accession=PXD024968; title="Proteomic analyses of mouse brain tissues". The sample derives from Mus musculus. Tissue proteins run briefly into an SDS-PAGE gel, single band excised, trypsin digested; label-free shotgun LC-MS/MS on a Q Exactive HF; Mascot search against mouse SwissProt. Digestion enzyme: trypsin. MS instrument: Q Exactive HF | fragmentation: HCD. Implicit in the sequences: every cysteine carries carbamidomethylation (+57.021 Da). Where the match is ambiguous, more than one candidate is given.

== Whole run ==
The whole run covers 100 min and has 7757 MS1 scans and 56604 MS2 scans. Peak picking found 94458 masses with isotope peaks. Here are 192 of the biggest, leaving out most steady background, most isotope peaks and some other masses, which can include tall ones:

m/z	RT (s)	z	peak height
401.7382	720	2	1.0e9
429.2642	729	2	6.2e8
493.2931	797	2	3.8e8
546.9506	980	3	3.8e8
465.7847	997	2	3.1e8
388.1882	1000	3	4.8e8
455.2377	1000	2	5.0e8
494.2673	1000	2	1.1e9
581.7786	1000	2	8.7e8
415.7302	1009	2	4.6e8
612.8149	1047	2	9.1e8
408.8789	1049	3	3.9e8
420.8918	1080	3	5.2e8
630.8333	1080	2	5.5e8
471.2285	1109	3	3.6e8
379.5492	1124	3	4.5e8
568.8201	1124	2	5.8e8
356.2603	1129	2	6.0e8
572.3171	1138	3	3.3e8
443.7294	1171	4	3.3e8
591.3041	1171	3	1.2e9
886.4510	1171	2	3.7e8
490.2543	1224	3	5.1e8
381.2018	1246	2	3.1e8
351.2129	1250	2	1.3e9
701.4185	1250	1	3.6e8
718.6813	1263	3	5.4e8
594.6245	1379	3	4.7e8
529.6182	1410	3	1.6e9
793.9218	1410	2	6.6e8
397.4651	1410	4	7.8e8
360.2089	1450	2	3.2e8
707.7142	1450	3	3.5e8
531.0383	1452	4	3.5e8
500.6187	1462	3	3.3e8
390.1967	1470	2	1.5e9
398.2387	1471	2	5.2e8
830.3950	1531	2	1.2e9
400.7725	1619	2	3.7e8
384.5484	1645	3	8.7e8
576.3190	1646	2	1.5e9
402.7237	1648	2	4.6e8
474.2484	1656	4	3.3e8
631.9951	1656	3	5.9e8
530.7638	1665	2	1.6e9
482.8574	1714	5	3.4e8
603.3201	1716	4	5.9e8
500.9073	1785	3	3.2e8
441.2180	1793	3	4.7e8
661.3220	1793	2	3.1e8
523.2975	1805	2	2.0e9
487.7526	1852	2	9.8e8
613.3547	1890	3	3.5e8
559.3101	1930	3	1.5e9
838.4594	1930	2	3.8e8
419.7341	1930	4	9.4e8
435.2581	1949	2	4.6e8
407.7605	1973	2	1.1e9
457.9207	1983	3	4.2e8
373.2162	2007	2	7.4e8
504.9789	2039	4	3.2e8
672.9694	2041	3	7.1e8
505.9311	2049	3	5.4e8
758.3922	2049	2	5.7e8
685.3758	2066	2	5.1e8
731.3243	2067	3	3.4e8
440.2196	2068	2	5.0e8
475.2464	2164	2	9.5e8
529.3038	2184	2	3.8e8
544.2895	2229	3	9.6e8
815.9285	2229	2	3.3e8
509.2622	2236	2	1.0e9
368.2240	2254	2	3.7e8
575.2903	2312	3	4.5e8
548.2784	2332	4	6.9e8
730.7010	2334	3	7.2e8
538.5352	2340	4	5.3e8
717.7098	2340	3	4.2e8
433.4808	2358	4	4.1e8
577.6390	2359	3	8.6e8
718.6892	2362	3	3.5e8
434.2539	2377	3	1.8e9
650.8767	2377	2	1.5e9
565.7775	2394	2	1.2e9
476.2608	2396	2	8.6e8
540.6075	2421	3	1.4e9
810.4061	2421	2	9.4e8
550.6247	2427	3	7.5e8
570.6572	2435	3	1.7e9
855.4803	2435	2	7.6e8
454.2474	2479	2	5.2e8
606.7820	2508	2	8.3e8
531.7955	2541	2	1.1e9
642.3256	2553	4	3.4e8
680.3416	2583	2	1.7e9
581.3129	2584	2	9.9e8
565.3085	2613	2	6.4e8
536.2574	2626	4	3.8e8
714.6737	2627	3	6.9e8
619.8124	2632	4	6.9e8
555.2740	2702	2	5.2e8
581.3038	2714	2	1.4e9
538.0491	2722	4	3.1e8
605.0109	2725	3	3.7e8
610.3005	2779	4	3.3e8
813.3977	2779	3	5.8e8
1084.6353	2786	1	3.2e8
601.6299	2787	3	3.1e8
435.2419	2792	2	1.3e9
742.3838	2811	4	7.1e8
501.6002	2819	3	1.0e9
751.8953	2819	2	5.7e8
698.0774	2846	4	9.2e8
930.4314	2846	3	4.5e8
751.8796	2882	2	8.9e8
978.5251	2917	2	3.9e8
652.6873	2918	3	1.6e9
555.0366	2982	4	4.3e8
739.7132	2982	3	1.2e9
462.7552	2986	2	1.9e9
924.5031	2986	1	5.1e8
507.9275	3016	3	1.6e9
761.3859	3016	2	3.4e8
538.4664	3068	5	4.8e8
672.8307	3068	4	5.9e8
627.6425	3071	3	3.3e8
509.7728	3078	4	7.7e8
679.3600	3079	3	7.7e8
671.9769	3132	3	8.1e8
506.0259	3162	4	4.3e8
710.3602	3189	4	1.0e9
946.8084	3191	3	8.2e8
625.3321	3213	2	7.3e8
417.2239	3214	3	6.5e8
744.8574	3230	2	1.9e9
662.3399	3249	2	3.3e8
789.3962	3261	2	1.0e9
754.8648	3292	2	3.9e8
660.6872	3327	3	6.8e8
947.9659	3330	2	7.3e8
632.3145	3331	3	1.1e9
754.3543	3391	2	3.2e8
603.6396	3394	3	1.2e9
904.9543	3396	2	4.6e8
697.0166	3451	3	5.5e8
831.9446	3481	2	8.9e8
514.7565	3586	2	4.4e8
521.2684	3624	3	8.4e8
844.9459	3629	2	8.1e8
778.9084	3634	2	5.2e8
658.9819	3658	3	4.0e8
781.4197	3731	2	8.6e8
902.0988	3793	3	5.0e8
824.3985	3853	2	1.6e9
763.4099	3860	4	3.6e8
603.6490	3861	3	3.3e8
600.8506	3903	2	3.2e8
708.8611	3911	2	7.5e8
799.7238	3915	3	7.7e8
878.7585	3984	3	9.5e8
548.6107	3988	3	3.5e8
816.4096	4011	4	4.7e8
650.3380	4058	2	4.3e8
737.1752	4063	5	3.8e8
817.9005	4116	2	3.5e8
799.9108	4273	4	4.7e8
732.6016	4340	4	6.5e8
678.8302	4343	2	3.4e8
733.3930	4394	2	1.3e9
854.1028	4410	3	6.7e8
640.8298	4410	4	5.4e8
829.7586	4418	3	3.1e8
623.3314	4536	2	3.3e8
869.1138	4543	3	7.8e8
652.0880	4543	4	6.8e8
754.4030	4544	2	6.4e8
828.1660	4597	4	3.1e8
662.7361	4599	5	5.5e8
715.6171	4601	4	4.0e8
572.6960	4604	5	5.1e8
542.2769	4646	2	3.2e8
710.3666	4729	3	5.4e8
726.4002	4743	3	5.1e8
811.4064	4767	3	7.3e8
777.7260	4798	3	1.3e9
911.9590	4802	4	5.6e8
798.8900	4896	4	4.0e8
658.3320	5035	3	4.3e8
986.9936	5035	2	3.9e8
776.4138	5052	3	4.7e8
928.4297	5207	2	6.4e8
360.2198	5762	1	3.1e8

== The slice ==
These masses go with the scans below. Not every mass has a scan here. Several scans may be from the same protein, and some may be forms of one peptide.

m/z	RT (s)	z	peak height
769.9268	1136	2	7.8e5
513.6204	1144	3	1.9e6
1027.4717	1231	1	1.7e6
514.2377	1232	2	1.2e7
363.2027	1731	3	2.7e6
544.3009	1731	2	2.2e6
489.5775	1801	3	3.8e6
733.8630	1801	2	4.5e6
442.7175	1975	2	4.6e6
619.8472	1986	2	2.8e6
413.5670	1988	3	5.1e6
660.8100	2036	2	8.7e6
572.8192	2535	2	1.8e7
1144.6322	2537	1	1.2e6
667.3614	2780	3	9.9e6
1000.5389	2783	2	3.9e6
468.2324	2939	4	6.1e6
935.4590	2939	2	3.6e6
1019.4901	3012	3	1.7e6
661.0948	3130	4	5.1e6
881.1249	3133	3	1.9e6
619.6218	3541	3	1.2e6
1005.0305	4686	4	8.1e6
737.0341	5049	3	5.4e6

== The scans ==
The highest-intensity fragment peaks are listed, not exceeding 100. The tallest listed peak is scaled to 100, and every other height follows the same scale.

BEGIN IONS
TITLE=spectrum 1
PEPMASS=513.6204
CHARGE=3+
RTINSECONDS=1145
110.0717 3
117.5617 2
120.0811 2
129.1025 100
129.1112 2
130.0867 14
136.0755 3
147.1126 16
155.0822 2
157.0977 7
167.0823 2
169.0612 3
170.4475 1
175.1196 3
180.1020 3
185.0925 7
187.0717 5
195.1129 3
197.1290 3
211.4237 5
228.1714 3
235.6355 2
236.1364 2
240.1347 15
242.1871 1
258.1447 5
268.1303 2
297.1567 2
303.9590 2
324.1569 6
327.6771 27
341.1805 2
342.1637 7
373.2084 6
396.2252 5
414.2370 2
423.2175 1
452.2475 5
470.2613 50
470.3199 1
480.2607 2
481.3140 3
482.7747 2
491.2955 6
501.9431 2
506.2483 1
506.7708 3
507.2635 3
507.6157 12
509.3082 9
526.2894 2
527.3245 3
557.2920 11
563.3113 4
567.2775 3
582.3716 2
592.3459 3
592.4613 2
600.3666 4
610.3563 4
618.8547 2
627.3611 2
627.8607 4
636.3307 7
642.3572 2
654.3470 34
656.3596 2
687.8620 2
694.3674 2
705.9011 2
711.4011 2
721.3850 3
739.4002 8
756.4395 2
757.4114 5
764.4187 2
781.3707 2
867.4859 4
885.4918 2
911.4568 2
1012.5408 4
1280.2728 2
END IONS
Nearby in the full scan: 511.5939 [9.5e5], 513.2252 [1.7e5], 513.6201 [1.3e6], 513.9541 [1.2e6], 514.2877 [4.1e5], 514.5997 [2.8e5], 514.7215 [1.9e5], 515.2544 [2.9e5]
Fragment matches:
- 129.1025: y1-H2O
- 470.2613: y4
- 654.3470: y6
- 327.6771: y6²⁺
- 147.1126: y1
- 130.0867: y1-NH3
- 507.6157: parent-H2O³⁺
- 557.2920: y5
- 509.3082: b5-H2O
- 739.4002: b7-H2O
- 157.0977: internal-GV
- 636.3307: y6-H2O
- 185.0925: internal-PS
- 324.1569: internal-PPE
- 373.2084: y3
- 187.0717: b2
- 258.1447: a3
- 757.4114: b7
- 452.2475: y4-H2O
- 396.2252: b4-H2O
- 563.3113: y10²⁺
- 867.4859: b8-H2O
- 610.3563: b6-H2O
- 1012.5408: y9
- 228.1714: internal-VK
- 506.7708: y9²⁺
- 195.1129: internal-PP
- 527.3245: b5
- 169.0612: b2-H2O
- 526.2894: b10-H2O²⁺
- 627.3611: y11²⁺
- 167.0823: internal-PS-H2O
- 482.7747: b9-H2O²⁺
- 268.1303: b3-H2O
- 687.8620: b13-H2O²⁺
- 414.2370: b4
- 235.6355: y4²⁺
- 618.8547: y11-NH3²⁺
- 242.1871: internal-KI
Peptide: EGVKITEKPSPPEK - secure
From: Titin (Ttn, A2ASS6)

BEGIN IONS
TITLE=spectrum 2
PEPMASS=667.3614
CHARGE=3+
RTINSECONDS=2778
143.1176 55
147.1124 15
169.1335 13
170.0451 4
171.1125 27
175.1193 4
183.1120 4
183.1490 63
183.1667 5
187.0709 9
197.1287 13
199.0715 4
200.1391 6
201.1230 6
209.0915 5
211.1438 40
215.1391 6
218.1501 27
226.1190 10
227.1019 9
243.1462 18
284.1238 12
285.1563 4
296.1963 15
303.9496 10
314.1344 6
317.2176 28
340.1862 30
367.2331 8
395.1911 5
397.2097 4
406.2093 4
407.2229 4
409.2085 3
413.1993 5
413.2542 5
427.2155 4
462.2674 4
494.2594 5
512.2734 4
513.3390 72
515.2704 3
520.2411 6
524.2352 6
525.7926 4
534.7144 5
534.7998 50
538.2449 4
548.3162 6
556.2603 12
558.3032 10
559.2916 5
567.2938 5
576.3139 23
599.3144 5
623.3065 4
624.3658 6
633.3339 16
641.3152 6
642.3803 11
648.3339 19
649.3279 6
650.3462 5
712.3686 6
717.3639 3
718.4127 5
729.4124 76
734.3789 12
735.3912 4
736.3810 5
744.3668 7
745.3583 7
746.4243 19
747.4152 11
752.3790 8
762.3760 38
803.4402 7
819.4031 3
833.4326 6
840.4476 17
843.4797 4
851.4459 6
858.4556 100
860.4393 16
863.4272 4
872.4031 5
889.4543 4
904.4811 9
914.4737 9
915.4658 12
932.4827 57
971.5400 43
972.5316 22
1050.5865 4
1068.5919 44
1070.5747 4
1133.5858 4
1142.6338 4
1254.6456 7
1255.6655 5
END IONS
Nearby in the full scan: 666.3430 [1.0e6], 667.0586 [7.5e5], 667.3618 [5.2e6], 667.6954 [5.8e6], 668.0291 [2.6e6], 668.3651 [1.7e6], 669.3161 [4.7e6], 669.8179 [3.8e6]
Fragment matches:
- 858.4556: y8
- 729.4124: y7
- 513.3390: y5
- 183.1490: internal-PL-CO
- 932.4827: b9
- 143.1176: a2
- 534.7998: y10²⁺
- 1068.5919: y10
- 971.5400: y9
- 211.1438: internal-PL
- 340.1862: internal-EPL
- 317.2176: y3
- 171.1125: b2
- 218.1501: y2
- 576.3139: b5
- 746.4243: b7
- 243.1462: internal-NK
- 840.4476: y8-H2O
- 633.3339: b6
- 296.1963: internal-PVV
- 147.1124: y1
- 197.1287: internal-PV
- 169.1335: internal-PV-CO
- 556.2603: internal-PLESE
- 284.1238: internal-GEP
- 642.3803: y6
- 558.3032: b5-H2O
- 187.0709: internal-GE
- 914.4737: b9-H2O
- 904.4811: a9
- 227.1019: internal-EP
- 367.2331: internal-PVVA
- 1254.6456: y12
- 744.3668: b14²⁺
- 803.4402: b8
- 833.4326: b16-H2O²⁺
- 314.1344: internal-SEP
- 200.1391: y2-H2O
- 201.1230: y2-NH3
- 548.3162: a5
- 624.3658: y6-H2O
- 413.2542: b4
- 209.0915: internal-EP-H2O
- 559.2916: b5-NH3
- 413.1993: internal-SEPV
- 406.2093: internal-NKY
- 285.1563: b3
- 525.7926: y10-H2O²⁺
- 462.2674: internal-KYGI
- 427.2155: internal-PLES
- 397.2097: internal-IGEP
- 1050.5865: y10-H2O
- 515.2704: b10²⁺
Peptide: AVNKYGIGEPLESEPVVAK - secure
From: Titin (Ttn, A2ASS6)

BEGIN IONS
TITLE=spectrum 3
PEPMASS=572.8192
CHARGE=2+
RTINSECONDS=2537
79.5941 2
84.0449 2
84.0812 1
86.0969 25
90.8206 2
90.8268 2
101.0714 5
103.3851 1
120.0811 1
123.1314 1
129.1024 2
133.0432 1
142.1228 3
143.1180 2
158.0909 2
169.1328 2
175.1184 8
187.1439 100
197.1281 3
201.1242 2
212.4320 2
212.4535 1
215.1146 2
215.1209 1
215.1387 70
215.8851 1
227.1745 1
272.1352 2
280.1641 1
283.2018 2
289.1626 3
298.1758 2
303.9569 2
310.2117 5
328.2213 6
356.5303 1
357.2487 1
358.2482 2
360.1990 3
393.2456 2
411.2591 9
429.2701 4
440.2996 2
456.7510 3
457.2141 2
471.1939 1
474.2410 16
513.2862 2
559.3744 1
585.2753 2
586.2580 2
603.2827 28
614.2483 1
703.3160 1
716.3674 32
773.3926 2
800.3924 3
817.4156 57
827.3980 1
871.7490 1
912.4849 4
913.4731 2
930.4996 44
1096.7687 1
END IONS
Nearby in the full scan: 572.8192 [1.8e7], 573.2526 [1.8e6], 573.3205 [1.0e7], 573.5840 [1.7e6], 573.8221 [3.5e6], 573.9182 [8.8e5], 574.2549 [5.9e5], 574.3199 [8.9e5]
Fragment matches:
- 187.1439: a2
- 215.1387: b2
- 817.4156: y7
- 930.4996: y8
- 716.3674: y6
- 603.2827: y5
- 86.0969: imm L/I
- 474.2410: y4
- 411.2591: b4-H2O
- 175.1184: y1
- 328.2213: b3
- 310.2117: b3-H2O
- 912.4849: y8-H2O
- 429.2701: b4
- 800.3924: y7-NH3
- 360.1990: y3
- 456.7510: y8-H2O²⁺
- 289.1626: y2
- 197.1281: b2-H2O
- 913.4731: y8-NH3
- 457.2141: y4-NH3
- 586.2580: y5-NH3
- 272.1352: y2-NH3
- 158.0909: y1-NH3
- 513.2862: y9-H2O²⁺
- 585.2753: y5-H2O
- 84.0449: imm E-H2O
- 227.1745: internal-LL
Peptide: TLLTIENANR - secure
From: Titin (Ttn, A2ASS6)

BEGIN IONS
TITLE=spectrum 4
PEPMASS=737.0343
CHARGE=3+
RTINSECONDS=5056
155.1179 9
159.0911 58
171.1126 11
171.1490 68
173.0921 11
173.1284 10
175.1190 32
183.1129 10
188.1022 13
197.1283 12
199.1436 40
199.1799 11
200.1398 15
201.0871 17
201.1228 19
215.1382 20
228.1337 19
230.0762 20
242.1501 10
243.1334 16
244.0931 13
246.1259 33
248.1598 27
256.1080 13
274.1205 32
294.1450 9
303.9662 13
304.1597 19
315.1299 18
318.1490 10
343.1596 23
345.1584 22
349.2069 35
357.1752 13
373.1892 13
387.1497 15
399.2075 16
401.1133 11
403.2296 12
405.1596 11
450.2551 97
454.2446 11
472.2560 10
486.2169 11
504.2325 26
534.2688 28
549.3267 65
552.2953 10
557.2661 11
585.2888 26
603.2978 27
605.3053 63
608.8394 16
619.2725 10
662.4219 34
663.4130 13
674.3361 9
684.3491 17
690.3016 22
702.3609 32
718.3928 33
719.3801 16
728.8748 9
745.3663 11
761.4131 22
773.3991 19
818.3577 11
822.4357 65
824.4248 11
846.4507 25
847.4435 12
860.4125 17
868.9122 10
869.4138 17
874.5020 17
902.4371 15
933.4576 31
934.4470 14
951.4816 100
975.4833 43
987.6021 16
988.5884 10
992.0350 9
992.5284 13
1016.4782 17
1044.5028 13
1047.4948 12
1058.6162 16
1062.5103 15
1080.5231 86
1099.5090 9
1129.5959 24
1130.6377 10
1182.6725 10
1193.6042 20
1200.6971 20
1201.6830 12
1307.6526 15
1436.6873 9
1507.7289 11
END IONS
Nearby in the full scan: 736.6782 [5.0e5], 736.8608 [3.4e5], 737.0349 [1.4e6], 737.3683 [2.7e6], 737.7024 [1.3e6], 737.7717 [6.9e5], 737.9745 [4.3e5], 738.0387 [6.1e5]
Fragment matches:
- 951.4816: y8
- 450.2551: y4
- 1080.5231: y9
- 171.1490: a2
- 549.3267: y5
- 822.4357: y7
- 159.0911: imm W
- 199.1436: b2
- 349.2069: y3
- 702.3609: b6
- 274.1205: internal-WS
- 933.4576: y8-H2O
- 248.1598: y2
- 603.2978: b5
- 585.2888: b5-H2O
- 215.1382: internal-LE-CO
- 1193.6042: y10
- 201.1228: internal-VT
- 228.1337: internal-NL
- 773.3991: b7
- 315.1299: internal-AEN
- 201.0871: internal-AE
- 684.3491: b6-H2O
- 869.4138: y15²⁺
- 860.4125: y15-H2O²⁺
- 1016.4782: b9
- 243.1334: internal-LE
- 387.1497: internal-WSM-H2O
- 1062.5103: y9-H2O
- 902.4371: b8
- 200.1398: internal-NL-CO
- 1307.6526: y11
- 934.4470: y8-NH3
- 256.1080: internal-WS-H2O
- 357.1752: internal-ENL
- 373.1892: internal-VWS
- 244.0931: internal-EN
- 486.2169: internal-ENLE
- 1507.7289: y13
- 454.2446: b4-H2O
- 173.0921: internal-AE-CO
- 171.1126: internal-VA
- 405.1596: internal-WSM
- 745.3663: y13-H2O²⁺
- 173.1284: internal-VT-CO
- 318.1490: internal-SMV
- 183.1129: internal-VT-H2O
- 472.2560: b4
- 1436.6873: y12
Peptide: VVWSMVAENLEECIVTTTK - secure
From: Titin (Ttn, A2ASS6)

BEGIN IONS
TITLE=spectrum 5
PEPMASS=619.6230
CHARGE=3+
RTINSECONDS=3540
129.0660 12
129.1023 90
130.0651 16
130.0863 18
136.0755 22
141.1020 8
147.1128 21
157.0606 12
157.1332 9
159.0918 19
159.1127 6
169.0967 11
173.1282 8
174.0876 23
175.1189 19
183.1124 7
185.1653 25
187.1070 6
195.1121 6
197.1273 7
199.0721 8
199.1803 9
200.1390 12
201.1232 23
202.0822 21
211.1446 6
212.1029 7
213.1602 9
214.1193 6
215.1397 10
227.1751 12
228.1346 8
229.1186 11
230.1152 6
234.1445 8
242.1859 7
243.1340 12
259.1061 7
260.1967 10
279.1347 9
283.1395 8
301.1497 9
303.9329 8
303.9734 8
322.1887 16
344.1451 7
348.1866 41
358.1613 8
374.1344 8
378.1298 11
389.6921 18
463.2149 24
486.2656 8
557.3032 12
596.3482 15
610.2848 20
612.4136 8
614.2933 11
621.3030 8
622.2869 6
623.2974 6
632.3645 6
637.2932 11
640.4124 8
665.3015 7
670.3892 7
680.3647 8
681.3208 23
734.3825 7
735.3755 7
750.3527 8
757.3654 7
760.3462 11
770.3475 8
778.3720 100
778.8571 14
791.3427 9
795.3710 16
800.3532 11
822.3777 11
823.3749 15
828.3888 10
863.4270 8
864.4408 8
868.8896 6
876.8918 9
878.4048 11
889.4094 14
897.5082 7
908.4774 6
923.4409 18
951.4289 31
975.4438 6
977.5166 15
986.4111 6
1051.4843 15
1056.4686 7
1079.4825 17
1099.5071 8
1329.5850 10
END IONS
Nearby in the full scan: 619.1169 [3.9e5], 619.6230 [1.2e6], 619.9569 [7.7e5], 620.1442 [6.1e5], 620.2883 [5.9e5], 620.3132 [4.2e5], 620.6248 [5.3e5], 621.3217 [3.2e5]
Fragment matches: none made
Peptide: unidentified

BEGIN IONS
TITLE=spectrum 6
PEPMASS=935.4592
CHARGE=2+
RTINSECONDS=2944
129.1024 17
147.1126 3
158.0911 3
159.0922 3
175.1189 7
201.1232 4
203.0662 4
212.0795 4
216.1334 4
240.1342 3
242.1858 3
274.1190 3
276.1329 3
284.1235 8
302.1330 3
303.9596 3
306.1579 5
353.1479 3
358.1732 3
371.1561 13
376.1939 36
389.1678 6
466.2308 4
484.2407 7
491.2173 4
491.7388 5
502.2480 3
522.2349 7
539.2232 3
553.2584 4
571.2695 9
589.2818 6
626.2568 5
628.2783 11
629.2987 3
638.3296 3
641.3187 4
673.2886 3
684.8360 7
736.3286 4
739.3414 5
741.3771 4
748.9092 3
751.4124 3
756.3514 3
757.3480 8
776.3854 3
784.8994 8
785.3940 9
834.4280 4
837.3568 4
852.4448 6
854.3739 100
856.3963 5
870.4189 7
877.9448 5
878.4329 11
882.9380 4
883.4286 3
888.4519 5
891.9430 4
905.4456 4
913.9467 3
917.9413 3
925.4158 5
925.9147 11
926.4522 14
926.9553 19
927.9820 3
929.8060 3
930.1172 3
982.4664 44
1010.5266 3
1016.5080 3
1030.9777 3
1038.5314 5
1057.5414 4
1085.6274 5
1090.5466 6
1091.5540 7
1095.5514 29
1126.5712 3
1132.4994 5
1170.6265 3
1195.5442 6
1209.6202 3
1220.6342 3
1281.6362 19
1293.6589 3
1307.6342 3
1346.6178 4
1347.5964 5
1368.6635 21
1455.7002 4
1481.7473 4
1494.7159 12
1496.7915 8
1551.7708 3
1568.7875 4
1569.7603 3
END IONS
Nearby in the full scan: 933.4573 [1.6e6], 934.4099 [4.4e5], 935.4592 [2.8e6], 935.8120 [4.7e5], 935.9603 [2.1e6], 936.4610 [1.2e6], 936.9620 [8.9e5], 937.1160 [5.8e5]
Fragment matches:
- 854.3739: y8
- 982.4664: y9
- 376.1939: y4
- 1095.5514: y10
- 1368.6635: y12
- 926.9553: parent-NH3²⁺
- 1281.6362: y11
- 926.4522: parent-H2O²⁺
- 371.1561: b4-H2O
- 1494.7159: b13
- 628.2783: y6
- 571.2695: b6-H2O
- 785.3940: y14²⁺ 13C
- 284.1235: b3-H2O
- 784.8994: y14²⁺
- 757.3480: b7-H2O
- 175.1189: y1
- 684.8360: y12²⁺
- 484.2407: b5-H2O
- 589.2818: b6
- 389.1678: b4
- 877.9448: y16²⁺
- 888.4519: b8
- 491.7388: y9²⁺
- 1481.7473: y13
- 641.3187: y11²⁺
- 741.3771: y13²⁺
- 201.1232: internal-SL
- 834.4280: y15²⁺
- 491.2173: y5
- 203.0662: b2
- 1568.7875: y14
- 837.3568: y8-NH3
- 302.1330: b3
- 274.1190: internal-SW
- 242.1858: internal-LK
- 159.0922: imm W
- 502.2480: b5
- 158.0911: y1-NH3
Peptide: DSVSLSWLKPEHDGGSR - secure
From: Titin (Ttn, A2ASS6)
Probably mixed in: GRPTPEITWSKEEGEFTDKVQIEK (3+), giving y1 147.1126, b6 638.3296, b7 751.4124, b9 1038.5314, y11 1293.6589

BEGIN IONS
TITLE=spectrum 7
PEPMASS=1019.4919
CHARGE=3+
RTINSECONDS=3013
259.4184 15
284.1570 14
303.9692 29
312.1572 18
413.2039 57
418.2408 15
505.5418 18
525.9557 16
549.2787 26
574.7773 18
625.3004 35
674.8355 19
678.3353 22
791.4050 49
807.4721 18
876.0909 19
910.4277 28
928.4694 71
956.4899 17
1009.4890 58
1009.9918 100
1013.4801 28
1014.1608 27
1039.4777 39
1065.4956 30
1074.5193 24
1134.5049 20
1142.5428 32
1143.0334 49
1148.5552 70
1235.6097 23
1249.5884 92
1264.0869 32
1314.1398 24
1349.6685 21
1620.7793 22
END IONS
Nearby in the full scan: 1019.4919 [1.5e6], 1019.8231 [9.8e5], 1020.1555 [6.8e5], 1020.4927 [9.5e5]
Fragment matches:
- 1009.9918: y19²⁺ 13C
- 1249.5884: y10
- 928.4694: y7
- 1148.5552: y9
- 1009.4890: y19²⁺
- 413.2039: b4-H2O
- 791.4050: y6
- 1039.4777: b9
- 625.3004: y10²⁺
- 1264.0869: y23²⁺
- 1142.5428: y21²⁺
- 1065.4956: y20-NH3²⁺
- 1013.4801: parent-H2O³⁺
- 910.4277: b8
- 549.2787: y4
- 1074.5193: y8-NH3
- 1235.6097: b11
- 1620.7793: y15
- 674.8355: y11²⁺
- 574.7773: y9²⁺
- 312.1572: b3-H2O
- 418.2408: y3
- 284.1570: internal-PVS
Peptide: ESITVGWHEPVSNGGSAVTGYHLEMKDR - secure
From: Titin (Ttn, A2ASS6)

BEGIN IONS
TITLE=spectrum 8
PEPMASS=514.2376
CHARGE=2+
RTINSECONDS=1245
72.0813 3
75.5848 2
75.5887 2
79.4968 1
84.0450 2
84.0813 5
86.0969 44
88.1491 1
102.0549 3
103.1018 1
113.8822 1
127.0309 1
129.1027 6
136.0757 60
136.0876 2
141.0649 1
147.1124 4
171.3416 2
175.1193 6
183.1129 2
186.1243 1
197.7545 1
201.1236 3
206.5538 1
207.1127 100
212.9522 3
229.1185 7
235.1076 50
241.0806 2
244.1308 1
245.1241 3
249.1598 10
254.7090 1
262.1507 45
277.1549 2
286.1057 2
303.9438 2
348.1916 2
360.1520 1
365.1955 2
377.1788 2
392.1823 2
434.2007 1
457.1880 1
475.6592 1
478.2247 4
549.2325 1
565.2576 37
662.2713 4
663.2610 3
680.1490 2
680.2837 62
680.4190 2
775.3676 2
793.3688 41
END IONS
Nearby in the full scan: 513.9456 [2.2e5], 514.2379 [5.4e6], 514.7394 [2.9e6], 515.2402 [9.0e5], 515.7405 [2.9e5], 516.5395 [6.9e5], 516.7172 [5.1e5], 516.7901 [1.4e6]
Fragment matches:
- 207.1127: a2
- 680.2837: y6
- 136.0757: imm Y
- 235.1076: b2
- 262.1507: y2
- 86.0969: imm L/I
- 793.3688: y7
- 565.2576: y5
- 249.1598: internal-YI-CO
- 229.1185: internal-ID
- 175.1193: y1
- 662.2713: y6-H2O
- 478.2247: y4
- 201.1236: internal-ID-CO
- 663.2610: y6-NH3
- 245.1241: y2-NH3
- 277.1549: internal-YI
- 348.1916: b3
- 377.1788: y3
- 392.1823: internal-YID
- 360.1520: y3-NH3
Peptide: AYIDSTDSR - secure
From: Titin (Ttn, A2ASS6)

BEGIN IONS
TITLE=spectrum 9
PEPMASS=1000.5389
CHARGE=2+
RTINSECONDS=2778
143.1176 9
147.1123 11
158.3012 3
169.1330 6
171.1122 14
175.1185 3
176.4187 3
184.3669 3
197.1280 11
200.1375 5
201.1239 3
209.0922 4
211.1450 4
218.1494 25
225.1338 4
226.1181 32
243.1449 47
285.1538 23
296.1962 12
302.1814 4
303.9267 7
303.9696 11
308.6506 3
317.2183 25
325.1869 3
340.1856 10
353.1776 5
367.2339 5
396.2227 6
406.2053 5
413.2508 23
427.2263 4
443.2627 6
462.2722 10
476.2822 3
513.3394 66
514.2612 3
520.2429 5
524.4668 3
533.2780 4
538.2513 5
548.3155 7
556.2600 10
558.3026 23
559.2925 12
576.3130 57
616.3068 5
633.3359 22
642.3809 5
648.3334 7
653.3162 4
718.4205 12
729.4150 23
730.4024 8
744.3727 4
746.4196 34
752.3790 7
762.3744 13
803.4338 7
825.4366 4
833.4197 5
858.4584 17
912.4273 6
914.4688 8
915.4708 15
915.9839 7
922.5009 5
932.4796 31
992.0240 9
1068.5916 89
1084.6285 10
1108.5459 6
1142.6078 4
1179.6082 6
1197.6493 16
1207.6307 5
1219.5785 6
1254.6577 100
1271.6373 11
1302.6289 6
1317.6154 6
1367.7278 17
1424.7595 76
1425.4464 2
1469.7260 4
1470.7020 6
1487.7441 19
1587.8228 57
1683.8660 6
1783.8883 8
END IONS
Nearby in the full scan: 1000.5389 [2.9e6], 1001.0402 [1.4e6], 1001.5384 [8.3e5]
The same neutral mass as scan 2, in a different charge state and at about the same time. Shared peaks include scan 2's y2, y3, y5, y6, y7, y8, y10 and y12.
Fragment matches:
- 1254.6577: y12
- 1068.5916: y10
- 1424.7595: y14
- 513.3394: y5
- 576.3130: b5
- 1587.8228: y15
- 243.1449: internal-NK
- 746.4196: b7
- 932.4796: b9
- 218.1494: y2
- 317.2183: y3
- 413.2508: b4
- 558.3026: b5-H2O
- 285.1538: b3
- 729.4150: y7
- 633.3359: b6
- 1487.7441: b14
- 1367.7278: y13
- 858.4584: y8
- 1197.6493: y11
- 171.1122: b2
- 718.4205: a7
- 559.2925: b5-NH3
- 296.1962: internal-PVV
- 197.1280: internal-PV
- 147.1123: y1
- 340.1856: internal-EPL
- 556.2600: internal-PLESE
- 462.2722: internal-KYGI
- 992.0240: parent-NH3²⁺
- 143.1176: a2
- 914.4688: b9-H2O
- 803.4338: b8
- 548.3155: a5
- 1683.8660: b16
- 1470.7020: b14-NH3
- 1179.6082: y11-H2O
- 396.2227: b4-NH3
- 169.1330: internal-PV-CO
- 367.2339: internal-PVVA
- 642.3809: y6
- 833.4197: b16-H2O²⁺
- 200.1375: y2-H2O
- 616.3068: b6-NH3
- 406.2053: internal-NKY
- 1469.7260: b14-H2O
- 744.3727: b14²⁺
- 1142.6078: b11
- 653.3162: internal-PLESEP
- 211.1450: internal-PL
- 201.1239: y2-NH3
Peptide: AVNKYGIGEPLESEPVVAK - secure
From: Titin (Ttn, A2ASS6)

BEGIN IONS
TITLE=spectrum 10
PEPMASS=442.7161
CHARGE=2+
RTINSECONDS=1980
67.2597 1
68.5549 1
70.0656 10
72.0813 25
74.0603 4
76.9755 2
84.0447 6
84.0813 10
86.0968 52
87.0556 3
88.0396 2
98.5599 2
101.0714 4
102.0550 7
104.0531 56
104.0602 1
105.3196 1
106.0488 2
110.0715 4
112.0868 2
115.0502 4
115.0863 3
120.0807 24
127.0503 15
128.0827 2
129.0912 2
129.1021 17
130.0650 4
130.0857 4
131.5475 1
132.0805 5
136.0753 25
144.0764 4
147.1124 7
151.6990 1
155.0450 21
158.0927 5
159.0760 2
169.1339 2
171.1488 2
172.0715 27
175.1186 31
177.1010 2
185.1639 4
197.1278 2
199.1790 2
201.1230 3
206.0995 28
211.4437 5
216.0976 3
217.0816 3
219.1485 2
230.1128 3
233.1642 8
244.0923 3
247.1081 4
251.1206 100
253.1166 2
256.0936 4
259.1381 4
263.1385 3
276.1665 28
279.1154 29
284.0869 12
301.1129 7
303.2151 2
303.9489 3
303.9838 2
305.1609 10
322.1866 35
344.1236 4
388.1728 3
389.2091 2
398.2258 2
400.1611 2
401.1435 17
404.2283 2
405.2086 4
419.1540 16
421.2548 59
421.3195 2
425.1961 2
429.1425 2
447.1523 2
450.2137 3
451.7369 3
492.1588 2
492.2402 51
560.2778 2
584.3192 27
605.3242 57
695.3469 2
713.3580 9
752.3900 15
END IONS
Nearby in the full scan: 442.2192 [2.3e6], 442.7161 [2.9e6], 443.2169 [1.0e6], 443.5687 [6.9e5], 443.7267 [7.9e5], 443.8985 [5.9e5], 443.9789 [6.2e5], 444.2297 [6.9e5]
Fragment matches:
- 421.2548: y3
- 322.1866: y2
- 175.1186: y1
- 172.0715: b2
- 584.3192: y4
- 136.0753: imm Y
- 72.0813: imm V
- 120.0807: imm F
- 155.0450: b2-NH3
- 284.0869: b3-NH3
- 305.1609: y2-NH3
- 713.3580: y5
- 102.0550: imm E
- 301.1129: b3
- 84.0447: imm E-H2O
- 158.0927: y1-NH3
- 144.0764: a2
- 87.0556: imm N
- 112.0868: imm R-NH3
- 695.3469: y5-H2O
- 447.1523: b4-NH3
- 404.2283: y3-NH3
Peptide: GNEYVFR - secure
From: Titin (Ttn, A2ASS6)
Probably mixed in: MFISETR (2+), giving y2 276.1665, b2 279.1154, y3 405.2086, y4 492.2402, y5 605.3242, y6 752.3900

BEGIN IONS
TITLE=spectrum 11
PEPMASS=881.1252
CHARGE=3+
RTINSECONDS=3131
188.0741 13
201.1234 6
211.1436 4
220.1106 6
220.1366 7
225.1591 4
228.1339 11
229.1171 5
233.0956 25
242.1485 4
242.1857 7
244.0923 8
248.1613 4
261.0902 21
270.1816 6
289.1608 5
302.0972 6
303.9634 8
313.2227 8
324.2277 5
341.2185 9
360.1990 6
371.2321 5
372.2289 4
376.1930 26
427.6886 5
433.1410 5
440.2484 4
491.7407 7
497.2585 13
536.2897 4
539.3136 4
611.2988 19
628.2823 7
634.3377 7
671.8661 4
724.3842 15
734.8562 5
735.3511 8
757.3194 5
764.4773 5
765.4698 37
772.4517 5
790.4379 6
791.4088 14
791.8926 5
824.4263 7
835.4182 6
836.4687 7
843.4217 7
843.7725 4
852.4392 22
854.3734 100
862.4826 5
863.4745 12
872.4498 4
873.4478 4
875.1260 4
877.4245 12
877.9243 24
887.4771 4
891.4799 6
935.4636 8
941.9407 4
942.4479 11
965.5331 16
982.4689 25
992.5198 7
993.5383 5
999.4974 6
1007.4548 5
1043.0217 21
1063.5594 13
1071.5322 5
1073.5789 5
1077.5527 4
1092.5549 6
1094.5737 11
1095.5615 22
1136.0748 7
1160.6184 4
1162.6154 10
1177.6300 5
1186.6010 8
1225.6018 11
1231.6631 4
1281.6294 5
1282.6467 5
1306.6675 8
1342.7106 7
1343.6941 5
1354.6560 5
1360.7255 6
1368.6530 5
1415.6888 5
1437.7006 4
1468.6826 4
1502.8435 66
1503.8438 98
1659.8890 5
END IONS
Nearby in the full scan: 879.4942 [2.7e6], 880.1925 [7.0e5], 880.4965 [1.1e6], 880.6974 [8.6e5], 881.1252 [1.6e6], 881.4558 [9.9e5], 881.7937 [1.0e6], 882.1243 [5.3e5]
Against scan 6, the neutral mass is about 771.45 Da heavier. Shared peaks include scan 6's y4, y6, y8, y9, y9²⁺, y10, y11 and y12. Moved by the same mass: scan 6's b3 to 1073.5789 (b11 here), b4 to 1160.6184 (b12 here), b6 to 1360.7255 (b14 here), b8 to 1659.8890 (b16 here).
Fragment matches:
- 854.3734: y8
- 376.1930: y4
- 982.4689: y9
- 1095.5615: y10
- 1043.0217: y19²⁺
- 1225.6018: b24-NH3²⁺
- 935.4636: y17²⁺
- 1186.6010: y22²⁺
- 824.4263: y23³⁺
- 491.7407: y9²⁺
- 1136.0748: y21²⁺
- 628.2823: y6
- 1342.7106: b14-H2O
- 242.1857: a3
- 999.4974: y18²⁺
- 270.1816: b3
- 1092.5549: y20²⁺
- 1360.7255: b14
- 1073.5789: b11
- 427.6886: y8²⁺
- 371.2321: b4
- 772.4517: b8
- 1343.6941: b14-NH3
- 757.3194: y7
- 1659.8890: b16
- 1281.6294: y11
- 1368.6530: y12
- 671.8661: b14-H2O²⁺
- 875.1260: parent-H2O³⁺
- 539.3136: b6-H2O
- 887.4771: b9
- 440.2484: b5-H2O
- 1160.6184: b12
- 1077.5527: y10-H2O
Peptide: LGVTSVSKDSVSLSWLKPEHDGGSR - secure
From: Titin (Ttn, A2ASS6)

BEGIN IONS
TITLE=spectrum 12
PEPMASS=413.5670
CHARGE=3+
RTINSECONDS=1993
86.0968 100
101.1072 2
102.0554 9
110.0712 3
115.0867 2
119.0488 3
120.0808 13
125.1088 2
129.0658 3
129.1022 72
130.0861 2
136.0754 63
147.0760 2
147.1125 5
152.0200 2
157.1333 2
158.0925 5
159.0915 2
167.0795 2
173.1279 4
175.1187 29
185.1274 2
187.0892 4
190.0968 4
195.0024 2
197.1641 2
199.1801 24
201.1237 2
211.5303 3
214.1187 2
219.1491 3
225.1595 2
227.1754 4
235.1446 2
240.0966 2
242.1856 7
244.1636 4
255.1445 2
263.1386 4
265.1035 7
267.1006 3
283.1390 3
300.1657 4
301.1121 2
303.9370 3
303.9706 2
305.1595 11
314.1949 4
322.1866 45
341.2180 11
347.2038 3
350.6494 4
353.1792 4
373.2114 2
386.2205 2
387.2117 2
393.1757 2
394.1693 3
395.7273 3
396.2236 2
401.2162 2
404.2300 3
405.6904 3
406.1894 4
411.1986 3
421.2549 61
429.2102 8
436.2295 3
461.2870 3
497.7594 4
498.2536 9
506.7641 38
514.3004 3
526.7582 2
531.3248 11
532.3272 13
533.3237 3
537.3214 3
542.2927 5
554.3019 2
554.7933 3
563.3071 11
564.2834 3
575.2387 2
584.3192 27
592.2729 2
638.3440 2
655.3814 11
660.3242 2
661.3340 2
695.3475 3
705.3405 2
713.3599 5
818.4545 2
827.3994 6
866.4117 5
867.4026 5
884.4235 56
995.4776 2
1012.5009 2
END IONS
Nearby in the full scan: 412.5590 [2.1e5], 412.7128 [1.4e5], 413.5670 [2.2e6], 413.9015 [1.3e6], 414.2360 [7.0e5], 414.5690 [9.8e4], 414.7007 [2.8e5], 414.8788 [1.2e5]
Compared with scan 10, the neutral mass is about 354.26 Da heavier. Shared peaks include that scan's y1, y2, y3, y4 and y5. Moved by the same mass: that scan's b3 to 655.3814 (b6 here).
Fragment matches:
- 86.0968: imm L/I
- 136.0754: imm Y
- 421.2549: y3
- 884.4235: y7
- 322.1866: y2
- 506.7641: y8²⁺
- 175.1187: y1
- 584.3192: y4
- 199.1801: a2
- 120.0808: imm F
- 655.3814: b6
- 305.1595: y2-NH3
- 563.3071: y9²⁺
- 498.2536: y8-NH3²⁺
- 102.0554: imm E
- 429.2102: internal-KGNE
- 242.1856: internal-IK
- 827.3994: y6
- 158.0925: y1-NH3
- 866.4117: y7-H2O
- 867.4026: y7-NH3
- 713.3599: y5
- 497.7594: y8-H2O²⁺
- 227.1754: b2
- 263.1386: internal-YV
- 300.1657: internal-KGN
- 404.2300: y3-NH3
- 695.3475: y5-H2O
- 405.6904: y6-NH3²⁺
- 554.7933: y9-NH3²⁺
- 554.3019: y9-H2O²⁺
- 235.1446: internal-YV-CO
- 301.1121: internal-GNE
- 638.3440: b6-NH3
- 101.1072: imm K
Peptide: IIKGNEYVFR - secure
From: Titin (Ttn, A2ASS6)

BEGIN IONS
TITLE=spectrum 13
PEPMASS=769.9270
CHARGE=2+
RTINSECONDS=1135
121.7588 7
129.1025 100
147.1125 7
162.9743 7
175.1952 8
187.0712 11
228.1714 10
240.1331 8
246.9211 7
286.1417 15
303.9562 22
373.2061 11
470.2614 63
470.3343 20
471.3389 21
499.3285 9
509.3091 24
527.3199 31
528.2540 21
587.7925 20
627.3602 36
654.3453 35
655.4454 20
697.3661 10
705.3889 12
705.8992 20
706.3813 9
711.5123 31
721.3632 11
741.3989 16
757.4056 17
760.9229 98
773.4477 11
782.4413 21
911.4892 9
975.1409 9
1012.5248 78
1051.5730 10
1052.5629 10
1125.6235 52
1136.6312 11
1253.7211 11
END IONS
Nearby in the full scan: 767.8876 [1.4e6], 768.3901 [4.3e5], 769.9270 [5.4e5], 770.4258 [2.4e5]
Same neutral mass as scan 1, in a different charge state and at about the same time. Shared peaks include that scan's b5, b7, y1, y3, y4, y6, y9 and y11²⁺.
Fragment matches:
- 129.1025: y1-H2O
- 760.9229: parent-H2O²⁺
- 1012.5248: y9
- 470.2614: y4
- 1125.6235: y10
- 627.3602: y11²⁺
- 654.3453: y6
- 527.3199: b5
- 509.3091: b5-H2O
- 782.4413: y7
- 757.4056: b7
- 286.1417: b3
- 1253.7211: y11
- 373.2061: y3
- 187.0712: b2
- 228.1714: internal-VK
- 1051.5730: b10-H2O
- 1052.5629: b10-NH3
- 911.4892: y8
- 147.1125: y1
Peptide: EGVKITEKPSPPEK - secure
From: Titin (Ttn, A2ASS6)

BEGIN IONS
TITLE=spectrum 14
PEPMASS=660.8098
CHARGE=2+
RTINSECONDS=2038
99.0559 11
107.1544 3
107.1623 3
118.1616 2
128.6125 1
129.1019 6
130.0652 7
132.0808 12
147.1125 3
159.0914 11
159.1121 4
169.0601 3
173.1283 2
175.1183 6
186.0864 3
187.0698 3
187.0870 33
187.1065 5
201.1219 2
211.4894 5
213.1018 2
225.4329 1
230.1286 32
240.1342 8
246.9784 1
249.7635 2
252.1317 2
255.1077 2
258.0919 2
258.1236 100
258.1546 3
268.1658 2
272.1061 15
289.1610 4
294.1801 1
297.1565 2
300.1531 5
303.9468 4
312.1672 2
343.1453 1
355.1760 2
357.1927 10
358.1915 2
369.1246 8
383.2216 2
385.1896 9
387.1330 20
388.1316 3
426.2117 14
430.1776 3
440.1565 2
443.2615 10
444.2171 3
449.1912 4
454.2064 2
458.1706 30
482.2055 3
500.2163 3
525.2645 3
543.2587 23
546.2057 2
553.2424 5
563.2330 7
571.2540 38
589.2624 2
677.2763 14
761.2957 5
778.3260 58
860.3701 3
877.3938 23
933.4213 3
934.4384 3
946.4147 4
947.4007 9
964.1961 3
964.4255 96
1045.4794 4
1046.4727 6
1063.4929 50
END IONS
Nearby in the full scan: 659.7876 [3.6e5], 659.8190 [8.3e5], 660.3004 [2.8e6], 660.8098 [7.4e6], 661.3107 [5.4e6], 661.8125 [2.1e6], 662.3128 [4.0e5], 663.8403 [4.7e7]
Fragment matches:
- 258.1236: b2
- 964.4255: y8
- 778.3260: y6
- 1063.4929: y9
- 230.1286: a2
- 877.3938: y7
- 426.2117: b4-H2O
- 677.2763: y5
- 159.0914: imm W
- 357.1927: b3
- 947.4007: y8-NH3
- 563.2330: y4
- 175.1183: y1
- 1046.4727: y9-NH3
- 187.1065: internal-VS
- 761.2957: y6-NH3
- 946.4147: y8-H2O
- 1045.4794: y9-H2O
- 159.1121: internal-VS-CO
- 449.1912: y3
- 289.1610: y2
- 860.3701: y7-NH3
- 546.2057: y4-NH3
- 201.1219: internal-VT
- 173.1283: internal-VT-CO
Peptide: AWVSVTNNCNR - secure
From: Titin (Ttn, A2ASS6)

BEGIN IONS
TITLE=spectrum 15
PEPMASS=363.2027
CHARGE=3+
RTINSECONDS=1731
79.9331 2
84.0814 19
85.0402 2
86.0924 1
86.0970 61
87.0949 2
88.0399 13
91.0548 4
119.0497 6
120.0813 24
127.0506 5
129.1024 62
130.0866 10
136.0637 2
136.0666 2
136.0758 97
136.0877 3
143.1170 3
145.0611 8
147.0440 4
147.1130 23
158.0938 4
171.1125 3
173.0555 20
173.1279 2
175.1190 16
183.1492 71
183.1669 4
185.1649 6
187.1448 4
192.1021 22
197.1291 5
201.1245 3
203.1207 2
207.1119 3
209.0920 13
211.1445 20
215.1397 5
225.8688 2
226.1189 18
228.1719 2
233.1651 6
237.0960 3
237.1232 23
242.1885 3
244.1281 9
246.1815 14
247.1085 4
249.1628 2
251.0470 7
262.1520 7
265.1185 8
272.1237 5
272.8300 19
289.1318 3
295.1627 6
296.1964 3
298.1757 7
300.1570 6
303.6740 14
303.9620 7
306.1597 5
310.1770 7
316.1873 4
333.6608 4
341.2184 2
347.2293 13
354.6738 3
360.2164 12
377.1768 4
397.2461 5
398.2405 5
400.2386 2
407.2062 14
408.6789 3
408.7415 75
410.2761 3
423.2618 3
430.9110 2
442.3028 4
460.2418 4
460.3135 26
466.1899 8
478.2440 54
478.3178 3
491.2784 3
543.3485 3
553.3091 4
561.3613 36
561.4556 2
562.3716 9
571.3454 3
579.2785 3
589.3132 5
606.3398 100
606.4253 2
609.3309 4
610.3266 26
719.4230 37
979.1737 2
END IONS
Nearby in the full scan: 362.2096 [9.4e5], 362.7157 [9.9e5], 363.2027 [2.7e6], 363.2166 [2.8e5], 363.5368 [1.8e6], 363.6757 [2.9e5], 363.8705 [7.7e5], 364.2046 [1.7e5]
Fragment matches:
- 606.3398: y5
- 408.7415: y7²⁺
- 86.0970: imm L/I
- 478.2440: y4
- 719.4230: y6
- 173.0555: b2
- 272.8300: y7³⁺
- 84.0814: imm K-NH3
- 175.1190: y1
- 407.2062: y3
- 303.6740: y5²⁺
- 88.0399: a1
- 360.2164: y6²⁺
- 244.1281: a3
- 145.0611: a2
- 295.1627: y5-NH3²⁺
- 589.3132: y5-NH3
- 272.1237: b3
- 306.1597: y2
- 158.0938: y1-NH3
- 289.1318: y2-NH3
- 410.2761: internal-PLKA
Peptide: DGVPLKATMR - secure
From: Titin (Ttn, A2ASS6)

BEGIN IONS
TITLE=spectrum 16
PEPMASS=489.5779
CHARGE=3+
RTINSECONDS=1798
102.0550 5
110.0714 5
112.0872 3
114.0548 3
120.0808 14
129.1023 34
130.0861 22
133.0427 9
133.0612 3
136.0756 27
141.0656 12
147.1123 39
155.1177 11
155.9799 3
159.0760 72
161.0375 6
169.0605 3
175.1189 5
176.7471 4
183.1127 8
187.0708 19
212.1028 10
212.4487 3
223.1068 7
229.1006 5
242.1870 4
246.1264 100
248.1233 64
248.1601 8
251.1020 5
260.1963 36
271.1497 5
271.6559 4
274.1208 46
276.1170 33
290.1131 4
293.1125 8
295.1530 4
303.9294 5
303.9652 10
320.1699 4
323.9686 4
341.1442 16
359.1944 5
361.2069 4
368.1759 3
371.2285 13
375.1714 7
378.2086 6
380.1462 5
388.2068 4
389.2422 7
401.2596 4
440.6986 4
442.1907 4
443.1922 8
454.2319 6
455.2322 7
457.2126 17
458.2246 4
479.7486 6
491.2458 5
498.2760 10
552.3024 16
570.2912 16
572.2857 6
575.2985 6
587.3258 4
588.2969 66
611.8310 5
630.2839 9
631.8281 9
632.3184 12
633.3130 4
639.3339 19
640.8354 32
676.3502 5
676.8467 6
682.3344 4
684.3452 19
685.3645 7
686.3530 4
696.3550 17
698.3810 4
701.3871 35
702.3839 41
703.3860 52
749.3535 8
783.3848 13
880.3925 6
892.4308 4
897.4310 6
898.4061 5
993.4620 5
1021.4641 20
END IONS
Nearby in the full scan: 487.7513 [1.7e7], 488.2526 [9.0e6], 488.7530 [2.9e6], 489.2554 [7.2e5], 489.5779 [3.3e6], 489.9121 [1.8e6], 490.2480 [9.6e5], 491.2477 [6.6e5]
Fragment matches:
- 159.0760: a2
- 147.1123: y1
- 260.1963: y2
- 129.1023: y1-H2O
- 640.8354: y11²⁺
- 136.0756: imm Y
- 130.0861: y1-NH3
- 639.3339: y5
- 187.0708: b2
- 684.3452: b6
- 696.3550: y6
- 457.2126: b4
- 570.2912: b5
- 552.3024: y4
- 783.3848: y7
- 371.2285: y3-H2O
- 632.3184: y11-NH3²⁺
- 498.2760: internal-NRLN
- 631.8281: y11-H2O²⁺
- 389.2422: y3
- 880.3925: y8-NH3
- 575.2985: y10-NH3²⁺
- 897.4310: y8
- 676.8467: y12²⁺ 13C
- 102.0550: imm E
- 676.3502: y12²⁺
- 898.4061: b9-NH3
- 380.1462: internal-SYE
- 242.1870: y2-H2O
- 320.1699: y5²⁺
- 169.0605: b2-H2O
- 112.0872: imm R-NH3
Peptide: DANRLNSGSYELK - secure
From: Titin (Ttn, A2ASS6)

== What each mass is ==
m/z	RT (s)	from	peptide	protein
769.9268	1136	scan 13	EGVKITEKPSPPEK	Ttn
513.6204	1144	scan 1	EGVKITEKPSPPEK	Ttn
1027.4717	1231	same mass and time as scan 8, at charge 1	AYIDSTDSR	Ttn
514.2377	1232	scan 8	AYIDSTDSR	Ttn
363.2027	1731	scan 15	DGVPLKATMR	Ttn
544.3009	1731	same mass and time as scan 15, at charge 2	DGVPLKATMR	Ttn
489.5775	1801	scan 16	DANRLNSGSYELK	Ttn
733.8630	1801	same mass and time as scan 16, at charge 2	DANRLNSGSYELK	Ttn
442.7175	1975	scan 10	GNEYVFR	Ttn
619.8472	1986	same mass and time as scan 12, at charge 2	IIKGNEYVFR	Ttn
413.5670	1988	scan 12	IIKGNEYVFR	Ttn
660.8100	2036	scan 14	AWVSVTNNCNR	Ttn
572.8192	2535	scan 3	TLLTIENANR	Ttn
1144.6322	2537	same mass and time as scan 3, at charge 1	TLLTIENANR	Ttn
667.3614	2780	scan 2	AVNKYGIGEPLESEPVVAK	Ttn
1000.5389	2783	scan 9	AVNKYGIGEPLESEPVVAK	Ttn
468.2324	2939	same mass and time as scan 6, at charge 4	DSVSLSWLKPEHDGGSR	Ttn
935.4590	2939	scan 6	DSVSLSWLKPEHDGGSR	Ttn
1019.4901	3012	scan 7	ESITVGWHEPVSNGGSAVTGYHLEMKDR	Ttn
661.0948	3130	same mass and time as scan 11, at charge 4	LGVTSVSKDSVSLSWLKPEHDGGSR	Ttn
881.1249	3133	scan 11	LGVTSVSKDSVSLSWLKPEHDGGSR	Ttn
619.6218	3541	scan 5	unknown	-
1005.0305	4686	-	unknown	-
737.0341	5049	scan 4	VVWSMVAENLEECIVTTTK	Ttn

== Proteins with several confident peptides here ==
- Scans 1, 2, 3, 4, 6, 7, 8, 9, 10, 11, 12, 13, 14, 15 and 16: 13 peptides of Titin (Ttn, A2ASS6). These scans cover residues 28020-28038, 28112-28122, 28156-28194, 28302-28311, 28473-28500, 28723-28735, 28800-28828 and 28831-28849 of its 35213 residues.